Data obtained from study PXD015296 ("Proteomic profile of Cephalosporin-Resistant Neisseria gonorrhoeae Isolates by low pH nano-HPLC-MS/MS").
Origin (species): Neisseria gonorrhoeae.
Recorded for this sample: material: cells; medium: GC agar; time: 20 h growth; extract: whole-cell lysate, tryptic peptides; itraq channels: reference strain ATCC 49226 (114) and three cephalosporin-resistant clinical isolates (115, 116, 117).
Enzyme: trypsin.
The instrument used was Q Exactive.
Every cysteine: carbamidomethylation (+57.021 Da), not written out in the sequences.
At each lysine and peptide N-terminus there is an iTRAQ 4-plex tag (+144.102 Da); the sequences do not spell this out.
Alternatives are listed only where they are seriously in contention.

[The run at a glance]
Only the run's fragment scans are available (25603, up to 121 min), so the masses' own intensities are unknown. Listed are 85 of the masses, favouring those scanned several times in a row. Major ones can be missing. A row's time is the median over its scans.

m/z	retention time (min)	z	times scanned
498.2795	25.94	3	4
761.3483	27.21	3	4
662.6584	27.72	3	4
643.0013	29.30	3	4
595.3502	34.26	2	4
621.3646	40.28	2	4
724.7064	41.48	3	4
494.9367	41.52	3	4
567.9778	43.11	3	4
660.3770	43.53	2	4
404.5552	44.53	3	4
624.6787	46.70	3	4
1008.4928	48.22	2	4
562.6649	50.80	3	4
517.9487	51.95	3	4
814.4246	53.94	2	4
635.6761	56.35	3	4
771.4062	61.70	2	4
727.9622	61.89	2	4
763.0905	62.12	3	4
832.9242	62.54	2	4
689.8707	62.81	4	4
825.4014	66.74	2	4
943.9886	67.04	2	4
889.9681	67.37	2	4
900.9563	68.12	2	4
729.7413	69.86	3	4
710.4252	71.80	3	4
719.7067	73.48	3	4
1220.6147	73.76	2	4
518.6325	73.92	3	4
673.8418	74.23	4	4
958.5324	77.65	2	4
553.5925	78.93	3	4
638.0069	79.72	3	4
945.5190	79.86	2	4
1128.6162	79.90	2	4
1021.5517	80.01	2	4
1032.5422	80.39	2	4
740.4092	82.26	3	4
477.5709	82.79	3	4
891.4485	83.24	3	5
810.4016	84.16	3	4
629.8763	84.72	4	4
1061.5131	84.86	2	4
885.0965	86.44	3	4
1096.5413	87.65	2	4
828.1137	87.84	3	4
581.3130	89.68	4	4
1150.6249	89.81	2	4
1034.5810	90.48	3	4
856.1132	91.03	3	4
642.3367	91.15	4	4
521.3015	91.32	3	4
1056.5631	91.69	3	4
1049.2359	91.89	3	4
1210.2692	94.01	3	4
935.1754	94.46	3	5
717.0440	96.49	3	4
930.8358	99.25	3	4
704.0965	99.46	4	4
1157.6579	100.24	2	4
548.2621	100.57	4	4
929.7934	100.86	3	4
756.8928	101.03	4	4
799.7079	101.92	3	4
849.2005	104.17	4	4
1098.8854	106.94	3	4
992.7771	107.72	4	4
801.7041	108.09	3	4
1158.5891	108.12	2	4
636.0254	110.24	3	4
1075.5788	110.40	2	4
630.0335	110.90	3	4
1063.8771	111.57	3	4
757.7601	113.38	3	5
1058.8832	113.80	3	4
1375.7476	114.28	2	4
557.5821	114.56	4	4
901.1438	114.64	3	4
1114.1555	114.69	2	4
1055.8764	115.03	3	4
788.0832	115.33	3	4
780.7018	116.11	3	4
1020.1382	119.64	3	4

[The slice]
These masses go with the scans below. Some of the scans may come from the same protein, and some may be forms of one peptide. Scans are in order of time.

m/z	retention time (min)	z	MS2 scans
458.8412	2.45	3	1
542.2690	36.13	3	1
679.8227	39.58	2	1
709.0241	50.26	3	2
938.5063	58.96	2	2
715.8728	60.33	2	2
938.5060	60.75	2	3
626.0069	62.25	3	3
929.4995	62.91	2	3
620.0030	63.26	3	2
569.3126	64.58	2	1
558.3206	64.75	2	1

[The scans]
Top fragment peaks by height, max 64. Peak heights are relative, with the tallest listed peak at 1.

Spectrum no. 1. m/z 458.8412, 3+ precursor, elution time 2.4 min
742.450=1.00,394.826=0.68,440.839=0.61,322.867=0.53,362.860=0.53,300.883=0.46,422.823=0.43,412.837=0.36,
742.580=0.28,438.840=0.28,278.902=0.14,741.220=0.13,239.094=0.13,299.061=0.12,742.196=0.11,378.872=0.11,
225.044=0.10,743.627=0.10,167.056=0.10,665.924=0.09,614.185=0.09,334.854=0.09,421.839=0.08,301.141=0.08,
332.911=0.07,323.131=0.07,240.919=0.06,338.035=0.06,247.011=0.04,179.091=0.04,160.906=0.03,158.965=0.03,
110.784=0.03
Peptide: no reliable match

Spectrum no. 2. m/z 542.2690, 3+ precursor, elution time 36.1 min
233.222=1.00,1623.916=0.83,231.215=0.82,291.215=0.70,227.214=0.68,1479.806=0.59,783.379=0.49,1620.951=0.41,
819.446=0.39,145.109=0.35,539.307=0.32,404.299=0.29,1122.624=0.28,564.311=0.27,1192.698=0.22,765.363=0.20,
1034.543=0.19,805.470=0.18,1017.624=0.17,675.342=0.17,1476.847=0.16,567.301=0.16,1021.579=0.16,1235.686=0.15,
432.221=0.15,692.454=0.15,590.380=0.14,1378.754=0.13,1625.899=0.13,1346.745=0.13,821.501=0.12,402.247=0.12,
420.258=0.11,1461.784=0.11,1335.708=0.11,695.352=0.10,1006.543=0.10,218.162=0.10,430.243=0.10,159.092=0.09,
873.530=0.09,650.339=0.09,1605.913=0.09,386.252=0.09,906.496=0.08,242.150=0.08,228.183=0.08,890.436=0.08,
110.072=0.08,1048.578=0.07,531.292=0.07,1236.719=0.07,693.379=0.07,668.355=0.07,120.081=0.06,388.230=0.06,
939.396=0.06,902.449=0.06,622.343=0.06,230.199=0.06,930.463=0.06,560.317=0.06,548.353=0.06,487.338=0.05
Peptide: VEGHTDFMGSEK
Reliability: 0.99
Protein: Outer membrane protein P.III (P07050)
Fragment assignments:
* 110.072 = Imm-H
* 120.081 = Imm-F
* 145.109 = cleaved tag
* 291.215 = y1
* 402.247 = a3
* 420.258 = y2
* 430.243 = b3
* 539.307 = a4
* 564.311 = y4
* 567.301 = b4
* 650.339 = b5-H2O
* 668.355 = b5
* 695.352 = y5
* 765.363 = b6-H2O
* 783.379 = b6
Looks chimeric with: TADKDSQWLK [z=3] - y2 404.299, b3 432.221, y3 590.380, y5 805.470, b5 819.446, b7 1034.543, y7 1192.698, y9 1378.754

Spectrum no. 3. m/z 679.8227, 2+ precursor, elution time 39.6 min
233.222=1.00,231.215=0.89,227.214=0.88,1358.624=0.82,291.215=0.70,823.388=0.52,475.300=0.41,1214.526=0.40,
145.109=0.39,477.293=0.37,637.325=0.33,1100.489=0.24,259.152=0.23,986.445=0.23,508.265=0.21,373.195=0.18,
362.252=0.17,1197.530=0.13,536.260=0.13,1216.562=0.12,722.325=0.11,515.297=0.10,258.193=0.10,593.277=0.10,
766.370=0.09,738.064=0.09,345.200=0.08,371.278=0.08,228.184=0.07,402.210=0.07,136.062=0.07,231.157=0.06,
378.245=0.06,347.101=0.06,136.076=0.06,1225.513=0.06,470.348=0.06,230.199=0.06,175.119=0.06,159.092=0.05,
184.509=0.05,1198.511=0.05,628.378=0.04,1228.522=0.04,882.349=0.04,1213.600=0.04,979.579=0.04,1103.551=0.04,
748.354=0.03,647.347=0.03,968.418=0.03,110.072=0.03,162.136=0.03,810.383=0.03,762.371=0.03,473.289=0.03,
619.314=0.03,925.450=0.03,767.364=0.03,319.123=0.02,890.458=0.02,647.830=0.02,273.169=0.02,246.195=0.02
Peptide: NNYGECWK
Reliability: 0.99
Protein: Outer membrane protein P.III (P07050)
Fragment assignments:
* 136.076 = Imm-Y
* 145.109 = cleaved tag
* 159.092 = Imm-W
* 231.157 = a1
* 259.152 = b1
* 291.215 = y1
* 345.200 = a2
* 347.101 = GEC internal
* 373.195 = b2
* 477.293 = y2
* 508.265 = a3
* 536.260 = b3
* 593.277 = b4
* 619.314 = y3-H2O
* 637.325 = y3
* 722.325 = b5
* 748.354 = y4-H2O
* 766.370 = y4
* 823.388 = y5
* 882.349 = b6
* 986.445 = y6
* 1100.489 = y7

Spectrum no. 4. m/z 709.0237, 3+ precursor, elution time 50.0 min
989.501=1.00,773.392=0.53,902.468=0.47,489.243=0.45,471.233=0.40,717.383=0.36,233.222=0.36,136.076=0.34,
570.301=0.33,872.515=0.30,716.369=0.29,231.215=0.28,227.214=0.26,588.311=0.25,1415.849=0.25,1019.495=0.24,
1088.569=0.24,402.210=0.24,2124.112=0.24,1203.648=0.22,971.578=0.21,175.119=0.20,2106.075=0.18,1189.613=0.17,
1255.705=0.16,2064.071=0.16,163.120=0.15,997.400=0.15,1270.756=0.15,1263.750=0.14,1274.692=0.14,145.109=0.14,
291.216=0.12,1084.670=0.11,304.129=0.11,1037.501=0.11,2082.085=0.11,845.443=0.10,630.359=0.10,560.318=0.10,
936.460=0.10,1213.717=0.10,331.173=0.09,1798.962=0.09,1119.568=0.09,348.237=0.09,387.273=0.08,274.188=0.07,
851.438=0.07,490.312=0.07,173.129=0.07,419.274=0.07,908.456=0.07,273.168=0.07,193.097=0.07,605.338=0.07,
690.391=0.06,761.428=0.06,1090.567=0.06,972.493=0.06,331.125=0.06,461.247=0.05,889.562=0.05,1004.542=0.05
Peptide: GEASVQGYTVSGQSNEIVR
Reliability: 0.99
Protein: Outer membrane protein P.III (P07050)
Fragment assignments:
* 136.076 = Imm-Y
* 145.109 = cleaved tag
* 175.119 = y1
* 274.188 = y2
* 331.125 = SNE internal
* 331.173 = b2
* 387.273 = y3
* 402.210 = b3
* 461.247 = a4
* 471.233 = b4-H2O
* 489.243 = b4
* 560.318 = a5
* 570.301 = b5-H2O
* 588.311 = b5
* 630.359 = y5
* 716.369 = b6
* 717.383 = y6
* 773.392 = b7
* 845.443 = y7
* 902.468 = y8
* 908.456 = a8
* 936.460 = b8
* 989.501 = y9
* 1019.495 = b9-H2O
* 1037.501 = b9
* 1088.569 = y10
* 1189.613 = y11

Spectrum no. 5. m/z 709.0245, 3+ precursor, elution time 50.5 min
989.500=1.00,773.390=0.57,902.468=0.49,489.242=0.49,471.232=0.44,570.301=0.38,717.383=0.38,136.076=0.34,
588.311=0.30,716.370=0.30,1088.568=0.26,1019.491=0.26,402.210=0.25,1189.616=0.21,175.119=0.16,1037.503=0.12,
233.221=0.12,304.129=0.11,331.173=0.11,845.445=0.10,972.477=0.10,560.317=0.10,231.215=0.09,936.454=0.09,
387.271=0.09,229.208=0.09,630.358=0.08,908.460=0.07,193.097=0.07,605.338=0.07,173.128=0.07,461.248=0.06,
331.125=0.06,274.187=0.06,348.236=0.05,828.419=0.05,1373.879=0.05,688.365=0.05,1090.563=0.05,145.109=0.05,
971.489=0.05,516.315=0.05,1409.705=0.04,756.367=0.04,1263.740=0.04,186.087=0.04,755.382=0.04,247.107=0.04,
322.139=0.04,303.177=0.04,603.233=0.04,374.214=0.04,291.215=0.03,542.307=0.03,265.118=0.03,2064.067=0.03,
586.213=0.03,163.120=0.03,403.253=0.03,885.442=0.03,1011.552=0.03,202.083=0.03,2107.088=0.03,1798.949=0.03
The same precursor as scan 4. Recurring here: that scan's y3, y5, y6, y7, y8, y9, y10 and y11.
Peptide: GEASVQGYTVSGQSNEIVR
Reliability: 0.99
Protein: Outer membrane protein P.III (P07050)
Fragment assignments:
* 136.076 = Imm-Y
* 145.109 = cleaved tag
* 175.119 = y1
* 186.087 = QG internal
* 202.083 = SN internal
* 247.107 = YT-H2O internal
* 265.118 = YT internal
* 274.187 = y2
* 303.177 = a2
* 304.129 = GYT-H2O internal
* 322.139 = GYT internal
* 331.125 = SNE internal
* 331.173 = b2
* 374.214 = a3
* 387.271 = y3
* 402.210 = b3
* 461.248 = a4
* 471.232 = b4-H2O
* 489.242 = b4
* 516.315 = y4
* 560.317 = a5
* 570.301 = b5-H2O
* 588.311 = b5
* 630.358 = y5
* 716.370 = b6
* 717.383 = y6
* 755.382 = b7-H2O
* 756.367 = b7-NH3
* 773.390 = b7
* 828.419 = y7-NH3
* 845.445 = y7
* 885.442 = y8-NH3
* 902.468 = y8
* 908.460 = a8
* 936.454 = b8
* 971.489 = y9-H2O
* 972.477 = y9-NH3
* 989.500 = y9
* 1019.491 = b9-H2O
* 1037.503 = b9
* 1088.568 = y10
* 1189.616 = y11
* 1409.705 = y13

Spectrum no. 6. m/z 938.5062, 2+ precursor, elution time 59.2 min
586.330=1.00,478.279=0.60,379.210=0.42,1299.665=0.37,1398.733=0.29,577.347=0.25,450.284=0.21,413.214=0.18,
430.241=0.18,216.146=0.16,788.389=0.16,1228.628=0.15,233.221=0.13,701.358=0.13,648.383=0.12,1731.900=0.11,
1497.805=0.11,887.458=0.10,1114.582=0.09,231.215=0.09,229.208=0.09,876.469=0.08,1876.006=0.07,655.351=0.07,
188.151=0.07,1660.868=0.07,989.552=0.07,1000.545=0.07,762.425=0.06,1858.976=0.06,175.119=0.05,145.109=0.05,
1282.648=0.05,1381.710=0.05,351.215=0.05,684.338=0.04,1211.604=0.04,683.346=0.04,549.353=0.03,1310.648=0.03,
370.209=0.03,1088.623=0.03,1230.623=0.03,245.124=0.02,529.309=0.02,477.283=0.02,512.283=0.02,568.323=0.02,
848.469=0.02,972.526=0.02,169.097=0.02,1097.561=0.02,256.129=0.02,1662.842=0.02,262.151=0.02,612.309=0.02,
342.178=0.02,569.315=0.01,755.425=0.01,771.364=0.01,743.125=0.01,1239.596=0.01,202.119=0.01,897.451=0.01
Peptide: AYVVANNLVSN(+0.98)GVPASR
Reliability: 0.99
Protein: Outer membrane protein P.III (P07050)
Fragment assignments:
* 145.109 = cleaved tag
* 169.097 = PA internal
* 175.119 = y1
* 188.151 = a1
* 216.146 = b1
* 245.124 = y2-NH3
* 256.129 = PAS internal
* 262.151 = y2
* 342.178 = NNL internal
* 351.215 = a2
* 379.210 = b2
* 413.214 = y4-NH3
* 430.241 = y4
* 450.284 = a3
* 478.279 = b3
* 512.283 = y5-NH3
* 529.309 = y5
* 549.353 = a4
* 568.323 = y6-H2O
* 577.347 = b4
* 586.330 = y6
* 648.383 = b5
* 683.346 = y7-H2O
* 684.338 = y7-NH3
* 701.358 = y7
* 762.425 = b6
* 771.364 = y8-NH3
* 788.389 = y8
* 848.469 = a7
* 876.469 = b7
* 887.458 = y9
* 972.526 = b8-NH3
* 989.552 = b8
* 1000.545 = y10
* 1088.623 = b9
* 1097.561 = y11-NH3
* 1114.582 = y11
* 1211.604 = y12-NH3
* 1228.628 = y12
* 1282.648 = y13-NH3
* 1299.665 = y13
* 1381.710 = y14-NH3
* 1398.733 = y14
* 1497.805 = y15
* 1660.868 = y16
* 1876.006 = precursor

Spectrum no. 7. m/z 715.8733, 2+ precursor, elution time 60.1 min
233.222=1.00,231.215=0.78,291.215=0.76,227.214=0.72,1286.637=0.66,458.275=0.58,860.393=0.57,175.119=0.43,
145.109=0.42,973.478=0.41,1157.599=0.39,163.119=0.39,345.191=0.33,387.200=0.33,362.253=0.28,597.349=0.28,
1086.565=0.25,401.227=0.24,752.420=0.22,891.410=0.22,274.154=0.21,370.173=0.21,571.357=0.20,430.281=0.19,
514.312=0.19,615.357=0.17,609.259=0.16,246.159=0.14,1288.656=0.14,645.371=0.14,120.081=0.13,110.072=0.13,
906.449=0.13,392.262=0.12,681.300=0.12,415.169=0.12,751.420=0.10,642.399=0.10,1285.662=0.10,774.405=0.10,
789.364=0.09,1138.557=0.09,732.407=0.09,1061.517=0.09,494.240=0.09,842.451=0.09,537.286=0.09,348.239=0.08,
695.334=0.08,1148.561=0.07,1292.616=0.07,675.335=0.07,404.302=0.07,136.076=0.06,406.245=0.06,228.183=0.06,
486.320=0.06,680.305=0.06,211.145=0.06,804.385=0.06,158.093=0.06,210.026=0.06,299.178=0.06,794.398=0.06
Peptide: EALIACIEPDR
Reliability: 0.99
Protein: Outer membrane protein P.III (P07050)
Fragment assignments:
* 145.109 = cleaved tag
* 158.093 = y1-NH3
* 175.119 = y1
* 246.159 = a1
* 274.154 = b1
* 345.191 = b2
* 370.173 = y3-NH3
* 387.200 = y3
* 430.281 = a3
* 458.275 = b3
* 571.357 = b4
* 642.399 = b5
* 789.364 = y6
* 860.393 = y7
* 973.478 = y8
* 1086.565 = y9
* 1157.599 = y10

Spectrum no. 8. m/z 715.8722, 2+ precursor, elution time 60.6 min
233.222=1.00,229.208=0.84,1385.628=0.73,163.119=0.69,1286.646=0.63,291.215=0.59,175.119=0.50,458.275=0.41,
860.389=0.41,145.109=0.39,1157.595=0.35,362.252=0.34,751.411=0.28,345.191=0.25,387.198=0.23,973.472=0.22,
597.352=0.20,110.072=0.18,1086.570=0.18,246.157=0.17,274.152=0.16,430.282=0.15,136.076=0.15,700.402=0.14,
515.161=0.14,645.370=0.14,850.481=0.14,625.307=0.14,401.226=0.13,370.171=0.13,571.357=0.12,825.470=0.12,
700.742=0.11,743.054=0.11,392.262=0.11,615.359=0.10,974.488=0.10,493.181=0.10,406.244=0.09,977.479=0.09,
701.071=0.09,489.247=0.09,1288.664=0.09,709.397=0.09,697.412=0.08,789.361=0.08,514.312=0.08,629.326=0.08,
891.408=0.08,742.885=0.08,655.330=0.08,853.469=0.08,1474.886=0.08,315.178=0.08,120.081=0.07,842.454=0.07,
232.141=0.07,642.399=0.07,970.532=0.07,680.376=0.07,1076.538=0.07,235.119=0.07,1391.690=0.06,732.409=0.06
Same precursor as scan 7. The peaks in common include scan 7's b5, y1, y3, y6, y7, y8, y9 and y10.
Peptide: EALIACIEPDR
Reliability: 0.99
Protein: Outer membrane protein P.III (P07050)
Fragment assignments:
* 145.109 = cleaved tag
* 175.119 = y1
* 246.157 = a1
* 274.152 = b1
* 345.191 = b2
* 370.171 = y3-NH3
* 387.198 = y3
* 430.282 = a3
* 458.275 = b3
* 571.357 = b4
* 629.326 = y5
* 642.399 = b5
* 789.361 = y6
* 860.389 = y7
* 973.472 = y8
* 1086.570 = y9
* 1157.595 = y10

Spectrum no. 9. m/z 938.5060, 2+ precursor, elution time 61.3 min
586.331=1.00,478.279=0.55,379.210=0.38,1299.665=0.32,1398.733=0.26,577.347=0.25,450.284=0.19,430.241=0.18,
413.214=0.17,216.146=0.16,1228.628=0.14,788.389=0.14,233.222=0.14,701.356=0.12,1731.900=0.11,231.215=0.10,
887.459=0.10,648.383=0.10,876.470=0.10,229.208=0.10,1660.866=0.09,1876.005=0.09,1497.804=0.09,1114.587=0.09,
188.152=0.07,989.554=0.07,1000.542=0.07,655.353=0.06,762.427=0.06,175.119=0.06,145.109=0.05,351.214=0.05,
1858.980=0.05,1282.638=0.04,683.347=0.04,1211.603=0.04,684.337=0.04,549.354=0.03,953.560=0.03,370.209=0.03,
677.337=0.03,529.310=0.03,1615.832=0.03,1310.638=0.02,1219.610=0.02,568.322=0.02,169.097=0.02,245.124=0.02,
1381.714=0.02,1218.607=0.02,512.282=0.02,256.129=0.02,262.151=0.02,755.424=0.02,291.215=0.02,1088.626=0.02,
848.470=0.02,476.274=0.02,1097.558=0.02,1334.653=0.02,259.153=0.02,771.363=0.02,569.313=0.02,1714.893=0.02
The same precursor as scan 6, but 2 min later. The peaks in common include scan 6's y9, y10, y11, y12, y13, y14, y15 and y16.
Peptide: AYVVANNLVSN(+0.98)GVPASR
Reliability: 0.99
Protein: Outer membrane protein P.III (P07050)
Fragment assignments:
* 145.109 = cleaved tag
* 169.097 = PA internal
* 175.119 = y1
* 188.152 = a1
* 216.146 = b1
* 245.124 = y2-NH3
* 256.129 = PAS internal
* 262.151 = y2
* 351.214 = a2
* 379.210 = b2
* 413.214 = y4-NH3
* 430.241 = y4
* 450.284 = a3
* 478.279 = b3
* 512.282 = y5-NH3
* 529.310 = y5
* 549.354 = a4
* 568.322 = y6-H2O
* 577.347 = b4
* 586.331 = y6
* 648.383 = b5
* 683.347 = y7-H2O
* 684.337 = y7-NH3
* 701.356 = y7
* 762.427 = b6
* 771.363 = y8-NH3
* 788.389 = y8
* 848.470 = a7
* 876.470 = b7
* 887.459 = y9
* 989.554 = b8
* 1000.542 = y10
* 1088.626 = b9
* 1097.558 = y11-NH3
* 1114.587 = y11
* 1211.603 = y12-NH3
* 1228.628 = y12
* 1282.638 = y13-NH3
* 1299.665 = y13
* 1381.714 = y14-NH3
* 1398.733 = y14
* 1497.804 = y15
* 1660.866 = y16
* 1876.005 = precursor

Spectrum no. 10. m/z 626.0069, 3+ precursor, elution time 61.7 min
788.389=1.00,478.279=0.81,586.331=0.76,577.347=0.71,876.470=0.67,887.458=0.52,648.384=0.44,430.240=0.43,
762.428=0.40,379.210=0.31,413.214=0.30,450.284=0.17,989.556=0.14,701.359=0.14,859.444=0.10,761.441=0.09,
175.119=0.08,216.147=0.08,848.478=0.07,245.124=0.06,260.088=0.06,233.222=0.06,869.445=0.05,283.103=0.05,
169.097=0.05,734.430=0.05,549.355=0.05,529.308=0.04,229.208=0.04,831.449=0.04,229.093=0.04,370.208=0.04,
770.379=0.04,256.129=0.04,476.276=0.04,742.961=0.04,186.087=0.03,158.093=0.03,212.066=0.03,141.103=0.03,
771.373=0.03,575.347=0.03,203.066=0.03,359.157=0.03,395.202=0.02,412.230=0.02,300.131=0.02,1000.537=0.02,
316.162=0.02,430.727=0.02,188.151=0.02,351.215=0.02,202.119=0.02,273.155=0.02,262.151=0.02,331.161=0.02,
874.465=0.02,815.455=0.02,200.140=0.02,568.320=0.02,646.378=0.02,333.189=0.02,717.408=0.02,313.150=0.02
Same neutral mass as scan 6, in a different charge state, but 3 min later. Shared peaks include that scan's y2, y4, y5, y6, y7, y8, y9 and y10.
Peptide: AYVVANNLVSN(+0.98)GVPASR
Reliability: 0.99
Protein: Outer membrane protein P.III (P07050)
Fragment assignments:
* 141.103 = PA-CO internal
* 158.093 = y1-NH3
* 169.097 = PA internal
* 175.119 = y1
* 186.087 = AN internal
* 188.151 = a1
* 203.066 = SN(+0.98) internal
* 216.147 = b1
* 229.093 = NN internal
* 245.124 = y2-NH3
* 256.129 = PAS internal
* 260.088 = SN(+0.98)G internal
* 262.151 = y2
* 300.131 = ANN internal
* 316.162 = y3-NH3
* 333.189 = y3
* 351.215 = a2
* 359.157 = VSN(+0.98)G internal
* 379.210 = b2
* 412.230 = y4-H2O
* 413.214 = y4-NH3
* 430.240 = y4
* 450.284 = a3
* 478.279 = b3
* 529.308 = y5
* 549.355 = a4
* 568.320 = y6-H2O
* 577.347 = b4
* 586.331 = y6
* 648.384 = b5
* 701.359 = y7
* 734.430 = a6
* 762.428 = b6
* 770.379 = y8-H2O
* 788.389 = y8
* 848.478 = a7
* 859.444 = b7-NH3
* 869.445 = y9-H2O
* 876.470 = b7
* 887.458 = y9
* 989.556 = b8
* 1000.537 = y10

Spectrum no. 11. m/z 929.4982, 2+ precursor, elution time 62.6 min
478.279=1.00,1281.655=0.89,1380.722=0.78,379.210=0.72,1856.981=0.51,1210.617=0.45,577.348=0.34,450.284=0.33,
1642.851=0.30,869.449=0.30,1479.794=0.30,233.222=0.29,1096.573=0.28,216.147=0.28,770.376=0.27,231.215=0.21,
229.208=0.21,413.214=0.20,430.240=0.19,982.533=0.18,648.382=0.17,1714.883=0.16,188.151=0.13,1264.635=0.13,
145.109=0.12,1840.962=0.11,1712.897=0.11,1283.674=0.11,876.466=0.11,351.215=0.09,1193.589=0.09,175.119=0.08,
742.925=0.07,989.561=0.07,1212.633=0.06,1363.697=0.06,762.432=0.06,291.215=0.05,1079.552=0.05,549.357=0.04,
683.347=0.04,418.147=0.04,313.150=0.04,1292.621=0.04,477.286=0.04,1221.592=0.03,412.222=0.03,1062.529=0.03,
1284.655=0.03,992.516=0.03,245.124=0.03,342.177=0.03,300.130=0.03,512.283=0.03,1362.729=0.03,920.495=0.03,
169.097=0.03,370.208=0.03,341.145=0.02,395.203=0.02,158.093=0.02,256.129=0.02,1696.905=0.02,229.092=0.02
Relative to scan 9, this peptide measures about 18.02 Da lighter. Shared peaks include that scan's b3, b4, b5, b6, b7, b8, y1 and y4. Moved by the same mass: scan 9's y7 to 683.347, y8 to 770.376, y9 to 869.449, y10 to 982.533, y11 to 1096.573.
Peptide: AYVVANNLVSN(-17.03)GVPASR
Reliability: 0.65
Protein: Outer membrane protein P.III (P07050), if the peptide is right
Fragment assignments:
* 145.109 = cleaved tag
* 158.093 = y1-NH3
* 169.097 = PA internal
* 175.119 = y1
* 188.151 = a1
* 216.147 = b1
* 229.092 = NN internal
* 245.124 = y2-NH3
* 256.129 = PAS internal
* 300.130 = ANN internal
* 341.145 = VSN(-17.03)G internal
* 342.177 = NNL internal
* 351.215 = a2
* 379.210 = b2
* 413.214 = y4-NH3
* 430.240 = y4
* 450.284 = a3
* 478.279 = b3
* 512.283 = y5-NH3
* 577.348 = b4
* 648.382 = b5
* 683.347 = y7
* 762.432 = b6
* 770.376 = y8
* 869.449 = y9
* 876.466 = b7
* 920.495 = precursor-H2O^2
* 982.533 = y10
* 989.561 = b8
* 1079.552 = y11-NH3
* 1096.573 = y11
* 1193.589 = y12-NH3
* 1210.617 = y12
* 1264.635 = y13-NH3
* 1281.655 = y13
* 1363.697 = y14-NH3
* 1380.722 = y14
* 1479.794 = y15
* 1642.851 = y16

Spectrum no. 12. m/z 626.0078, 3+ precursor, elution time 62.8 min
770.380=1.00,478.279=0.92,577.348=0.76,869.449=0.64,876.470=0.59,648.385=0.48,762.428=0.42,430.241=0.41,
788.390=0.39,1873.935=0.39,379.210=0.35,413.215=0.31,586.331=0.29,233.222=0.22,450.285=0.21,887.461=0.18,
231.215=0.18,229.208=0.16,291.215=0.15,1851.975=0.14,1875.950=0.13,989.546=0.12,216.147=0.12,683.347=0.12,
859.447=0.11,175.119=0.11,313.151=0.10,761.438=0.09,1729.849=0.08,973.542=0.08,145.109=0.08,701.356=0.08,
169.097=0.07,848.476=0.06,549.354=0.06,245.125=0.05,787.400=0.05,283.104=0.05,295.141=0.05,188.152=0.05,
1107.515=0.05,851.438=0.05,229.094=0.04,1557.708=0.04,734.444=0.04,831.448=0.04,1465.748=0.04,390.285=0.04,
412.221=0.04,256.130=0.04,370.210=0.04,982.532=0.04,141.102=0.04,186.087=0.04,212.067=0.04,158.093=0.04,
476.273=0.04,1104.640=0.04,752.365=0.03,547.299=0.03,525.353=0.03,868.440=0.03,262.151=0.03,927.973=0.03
Same precursor as scan 10. Recurring here: scan 10's b8, y1, y2, y4, y6, y7, y8 and y9.
Peptide: AYVVANNLVSN(+0.98)GVPASR
Reliability: 0.99
Protein: Outer membrane protein P.III (P07050)
Fragment assignments:
* 141.102 = PA-CO internal
* 145.109 = cleaved tag
* 158.093 = y1-NH3
* 169.097 = PA internal
* 175.119 = y1
* 186.087 = AN internal
* 188.152 = a1
* 216.147 = b1
* 229.094 = NN internal
* 245.125 = y2-NH3
* 256.130 = PAS internal
* 262.151 = y2
* 379.210 = b2
* 413.215 = y4-NH3
* 430.241 = y4
* 450.285 = a3
* 478.279 = b3
* 549.354 = a4
* 577.348 = b4
* 586.331 = y6
* 648.385 = b5
* 683.347 = y7-H2O
* 701.356 = y7
* 762.428 = b6
* 770.380 = y8-H2O
* 788.390 = y8
* 848.476 = a7
* 859.447 = b7-NH3
* 869.449 = y9-H2O
* 876.470 = b7
* 887.461 = y9
* 982.532 = y10-H2O
* 989.546 = b8

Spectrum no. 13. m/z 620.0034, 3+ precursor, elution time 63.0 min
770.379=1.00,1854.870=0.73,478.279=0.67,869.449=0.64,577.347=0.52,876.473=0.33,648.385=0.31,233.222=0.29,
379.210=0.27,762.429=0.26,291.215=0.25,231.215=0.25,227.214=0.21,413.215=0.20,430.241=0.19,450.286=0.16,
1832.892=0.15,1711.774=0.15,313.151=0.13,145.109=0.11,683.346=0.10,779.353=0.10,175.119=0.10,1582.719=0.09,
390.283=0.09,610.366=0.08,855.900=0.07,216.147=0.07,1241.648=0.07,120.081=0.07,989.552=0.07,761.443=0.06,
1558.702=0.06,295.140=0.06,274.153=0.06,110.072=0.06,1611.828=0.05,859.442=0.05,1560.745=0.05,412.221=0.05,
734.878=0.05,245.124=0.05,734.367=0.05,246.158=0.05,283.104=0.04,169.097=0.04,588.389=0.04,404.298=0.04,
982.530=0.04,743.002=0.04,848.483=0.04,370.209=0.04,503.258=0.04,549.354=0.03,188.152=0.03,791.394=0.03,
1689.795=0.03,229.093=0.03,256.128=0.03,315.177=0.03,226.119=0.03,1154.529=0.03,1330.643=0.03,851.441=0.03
Against scan 9, this peptide measures about 18.01 Da lighter. The peaks in common include scan 9's b3, b4, b5, b6, b7, b8, y1 and y4. Shifted by that mass: that scan's y7 to 683.346, y8 to 770.379, y9 to 869.449, y10 to 982.530.
Peptide: AYVVANNLVSN(-17.03)GVPASR
Reliability: 0.70
Protein: Outer membrane protein P.III (P07050), if the peptide is right
Fragment assignments:
* 145.109 = cleaved tag
* 169.097 = PA internal
* 175.119 = y1
* 188.152 = a1
* 216.147 = b1
* 229.093 = NN internal
* 245.124 = y2-NH3
* 256.128 = PAS internal
* 315.177 = y3-H2O
* 379.210 = b2
* 413.215 = y4-NH3
* 430.241 = y4
* 450.286 = a3
* 478.279 = b3
* 549.354 = a4
* 577.347 = b4
* 648.385 = b5
* 683.346 = y7
* 762.429 = b6
* 770.379 = y8
* 851.441 = y9-H2O
* 859.442 = b7-NH3
* 869.449 = y9
* 876.473 = b7
* 982.530 = y10
* 989.552 = b8

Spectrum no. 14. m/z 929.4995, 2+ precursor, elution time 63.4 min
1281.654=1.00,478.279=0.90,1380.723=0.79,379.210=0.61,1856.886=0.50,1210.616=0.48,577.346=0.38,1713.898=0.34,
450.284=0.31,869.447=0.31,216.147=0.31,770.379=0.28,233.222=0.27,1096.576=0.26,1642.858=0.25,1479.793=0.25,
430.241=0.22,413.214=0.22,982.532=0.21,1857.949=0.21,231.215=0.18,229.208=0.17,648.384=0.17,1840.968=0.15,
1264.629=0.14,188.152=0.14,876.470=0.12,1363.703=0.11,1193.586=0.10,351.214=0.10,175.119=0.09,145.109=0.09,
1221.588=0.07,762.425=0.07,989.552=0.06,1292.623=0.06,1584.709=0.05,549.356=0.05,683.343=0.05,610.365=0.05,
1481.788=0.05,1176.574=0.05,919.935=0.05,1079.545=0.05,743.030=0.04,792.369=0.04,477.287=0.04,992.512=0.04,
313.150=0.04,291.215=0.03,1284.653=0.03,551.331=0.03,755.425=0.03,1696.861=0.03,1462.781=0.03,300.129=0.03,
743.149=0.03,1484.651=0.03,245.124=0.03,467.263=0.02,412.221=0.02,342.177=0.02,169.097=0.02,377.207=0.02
Against scan 9, this peptide measures about 18.01 Da lighter. Shared peaks include that scan's b3, b4, b5, b6, b7, b8, y1 and y4. Shifted by that mass: scan 9's y7 to 683.343, y8 to 770.379, y9 to 869.447, y10 to 982.532, y11 to 1096.576.
Peptide: AYVVANNLVSN(-17.03)GVPASR
Reliability: 0.70
Protein: Outer membrane protein P.III (P07050), if the peptide is right
Fragment assignments:
* 145.109 = cleaved tag
* 169.097 = PA internal
* 175.119 = y1
* 188.152 = a1
* 216.147 = b1
* 245.124 = y2-NH3
* 300.129 = ANN internal
* 342.177 = NNL internal
* 351.214 = a2
* 379.210 = b2
* 413.214 = y4-NH3
* 430.241 = y4
* 450.284 = a3
* 478.279 = b3
* 549.356 = a4
* 577.346 = b4
* 648.384 = b5
* 683.343 = y7
* 762.425 = b6
* 770.379 = y8
* 869.447 = y9
* 876.470 = b7
* 982.532 = y10
* 989.552 = b8
* 1079.545 = y11-NH3
* 1096.576 = y11
* 1193.586 = y12-NH3
* 1210.616 = y12
* 1264.629 = y13-NH3
* 1281.654 = y13
* 1363.703 = y14-NH3
* 1380.723 = y14
* 1479.793 = y15
* 1642.858 = y16

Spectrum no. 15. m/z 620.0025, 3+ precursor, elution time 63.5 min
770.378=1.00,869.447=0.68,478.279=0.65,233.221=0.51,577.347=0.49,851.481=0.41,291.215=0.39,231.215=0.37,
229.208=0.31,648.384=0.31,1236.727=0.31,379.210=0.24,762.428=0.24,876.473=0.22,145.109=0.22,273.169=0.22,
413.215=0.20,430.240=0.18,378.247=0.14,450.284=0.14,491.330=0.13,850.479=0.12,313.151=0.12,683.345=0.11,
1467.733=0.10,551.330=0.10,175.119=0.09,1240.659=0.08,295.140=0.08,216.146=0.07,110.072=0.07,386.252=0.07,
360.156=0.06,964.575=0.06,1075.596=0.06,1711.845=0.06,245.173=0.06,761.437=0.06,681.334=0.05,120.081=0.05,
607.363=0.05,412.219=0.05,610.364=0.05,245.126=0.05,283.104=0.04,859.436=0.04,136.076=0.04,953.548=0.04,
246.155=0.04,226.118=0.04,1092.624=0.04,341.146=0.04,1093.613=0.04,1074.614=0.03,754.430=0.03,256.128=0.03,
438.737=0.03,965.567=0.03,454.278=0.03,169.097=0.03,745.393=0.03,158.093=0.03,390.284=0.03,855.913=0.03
Compared with scan 9, this peptide measures about 18.01 Da lighter. The peaks in common include scan 9's b2, b3, b4, b5, b6, b7, y1 and y4. Moved by the same mass: scan 9's y7 to 683.345, y8 to 770.378, y9 to 869.447.
Peptide: AYVVANNLVSN(-17.03)GVPASR
Reliability: 0.70
Protein: Outer membrane protein P.III (P07050), if the peptide is right
Fragment assignments:
* 136.076 = Imm-Y
* 145.109 = cleaved tag
* 158.093 = y1-NH3
* 169.097 = PA internal
* 175.119 = y1
* 216.146 = b1
* 245.126 = y2-NH3
* 256.128 = PAS internal
* 341.146 = VSN(-17.03)G internal
* 379.210 = b2
* 413.215 = y4-NH3
* 430.240 = y4
* 450.284 = a3
* 478.279 = b3
* 577.347 = b4
* 648.384 = b5
* 683.345 = y7
* 745.393 = b6-NH3
* 762.428 = b6
* 770.378 = y8
* 859.436 = b7-NH3
* 869.447 = y9
* 876.473 = b7

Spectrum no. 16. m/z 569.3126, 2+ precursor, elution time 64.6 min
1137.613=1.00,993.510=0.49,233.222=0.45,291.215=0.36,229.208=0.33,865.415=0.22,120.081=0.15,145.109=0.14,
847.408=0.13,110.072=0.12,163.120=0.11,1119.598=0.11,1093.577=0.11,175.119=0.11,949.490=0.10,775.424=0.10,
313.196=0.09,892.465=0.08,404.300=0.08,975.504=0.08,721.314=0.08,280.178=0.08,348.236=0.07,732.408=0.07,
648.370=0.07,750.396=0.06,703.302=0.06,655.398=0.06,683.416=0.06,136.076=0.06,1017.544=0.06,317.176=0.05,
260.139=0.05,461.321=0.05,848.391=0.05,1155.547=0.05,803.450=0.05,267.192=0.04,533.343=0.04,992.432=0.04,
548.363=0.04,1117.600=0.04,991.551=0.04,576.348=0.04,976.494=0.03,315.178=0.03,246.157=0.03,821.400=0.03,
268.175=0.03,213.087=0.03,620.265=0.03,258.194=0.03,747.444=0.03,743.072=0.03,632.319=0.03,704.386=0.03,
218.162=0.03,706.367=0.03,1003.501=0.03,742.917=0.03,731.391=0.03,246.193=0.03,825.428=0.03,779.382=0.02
Peptide: TLFGFDK plus a sodium ion in place of a proton (+21.982 Da), site not determined
Reliability: 0.40
Protein: Outer membrane protein P.III (P07050), if the peptide is right
Fragment assignments:
* 120.081 = Imm-F
* 145.109 = cleaved tag
* 218.162 = a1
* 246.157 = b1
* 291.215 = y1
* 632.319 = y4
* 779.382 = y5
* 847.408 = b6
* 892.465 = y6
* 1137.613 = precursor

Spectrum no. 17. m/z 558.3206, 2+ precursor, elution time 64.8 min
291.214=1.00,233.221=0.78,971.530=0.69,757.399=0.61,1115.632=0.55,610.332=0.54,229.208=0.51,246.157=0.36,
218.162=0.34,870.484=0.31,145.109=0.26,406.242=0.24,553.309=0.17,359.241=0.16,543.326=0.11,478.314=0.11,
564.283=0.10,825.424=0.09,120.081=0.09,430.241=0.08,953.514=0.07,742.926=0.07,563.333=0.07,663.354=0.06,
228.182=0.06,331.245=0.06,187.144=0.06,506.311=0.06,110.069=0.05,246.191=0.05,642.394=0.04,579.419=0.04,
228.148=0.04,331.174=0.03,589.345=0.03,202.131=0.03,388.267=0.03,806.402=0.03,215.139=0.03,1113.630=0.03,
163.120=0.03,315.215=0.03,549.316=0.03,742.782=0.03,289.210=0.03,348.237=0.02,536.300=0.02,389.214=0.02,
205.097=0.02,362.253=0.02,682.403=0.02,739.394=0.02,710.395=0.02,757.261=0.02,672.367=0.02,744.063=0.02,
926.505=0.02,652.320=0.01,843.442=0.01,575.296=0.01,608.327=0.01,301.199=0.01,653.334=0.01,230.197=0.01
Peptide: TLFGFDK
Reliability: 0.99
Protein: Outer membrane protein P.III (P07050)
Fragment assignments:
* 120.081 = Imm-F
* 145.109 = cleaved tag
* 205.097 = FG internal
* 218.162 = a1
* 246.157 = b1
* 291.214 = y1
* 331.245 = a2
* 359.241 = b2
* 389.214 = y2-NH3
* 406.242 = y2
* 478.314 = a3
* 506.311 = b3
* 549.316 = precursor-H2O^2
* 553.309 = y3
* 563.333 = b4
* 610.332 = y4
* 682.403 = a5
* 710.395 = b5
* 739.394 = y5-H2O
* 757.399 = y5
* 825.424 = b6
* 870.484 = y6
* 1115.632 = precursor

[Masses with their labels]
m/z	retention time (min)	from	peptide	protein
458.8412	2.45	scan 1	unknown	-
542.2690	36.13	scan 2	VEGHTDFMGSEK	Outer membrane protein P.III (P07050)
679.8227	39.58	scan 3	NNYGECWK	Outer membrane protein P.III (P07050)
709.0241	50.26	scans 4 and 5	GEASVQGYTVSGQSNEIVR	Outer membrane protein P.III (P07050)
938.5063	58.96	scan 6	AYVVANNLVSN(+0.98)GVPASR	Outer membrane protein P.III (P07050)
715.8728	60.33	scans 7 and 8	EALIACIEPDR	Outer membrane protein P.III (P07050)
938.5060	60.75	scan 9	AYVVANNLVSN(+0.98)GVPASR	Outer membrane protein P.III (P07050)
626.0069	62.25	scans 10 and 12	AYVVANNLVSN(+0.98)GVPASR	Outer membrane protein P.III (P07050)
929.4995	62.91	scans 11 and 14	AYVVANNLVSN(-17.03)GVPASR (uncertain)	Outer membrane protein P.III (P07050), if the peptide is right
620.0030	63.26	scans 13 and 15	AYVVANNLVSN(-17.03)GVPASR (uncertain)	Outer membrane protein P.III (P07050), if the peptide is right
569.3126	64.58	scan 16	TLFGFDK and a sodium ion in place of a proton (+21.982 Da), position not fixed by the fragments (only a guess)	Outer membrane protein P.III (P07050), if the peptide is right
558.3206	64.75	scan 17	TLFGFDK	Outer membrane protein P.III (P07050)

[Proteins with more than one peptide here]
- Scans 2, 3, 4, 5, 6, 7, 8, 9, 10, 12 and 17: 6 peptides of Outer membrane protein P.III (P07050). These scans cover residues 23-49, 97-103, 131-142, 152-168 and 203-213 of its 236 residues. Scans 11, 13, 14, 15 and 16 may belong here too.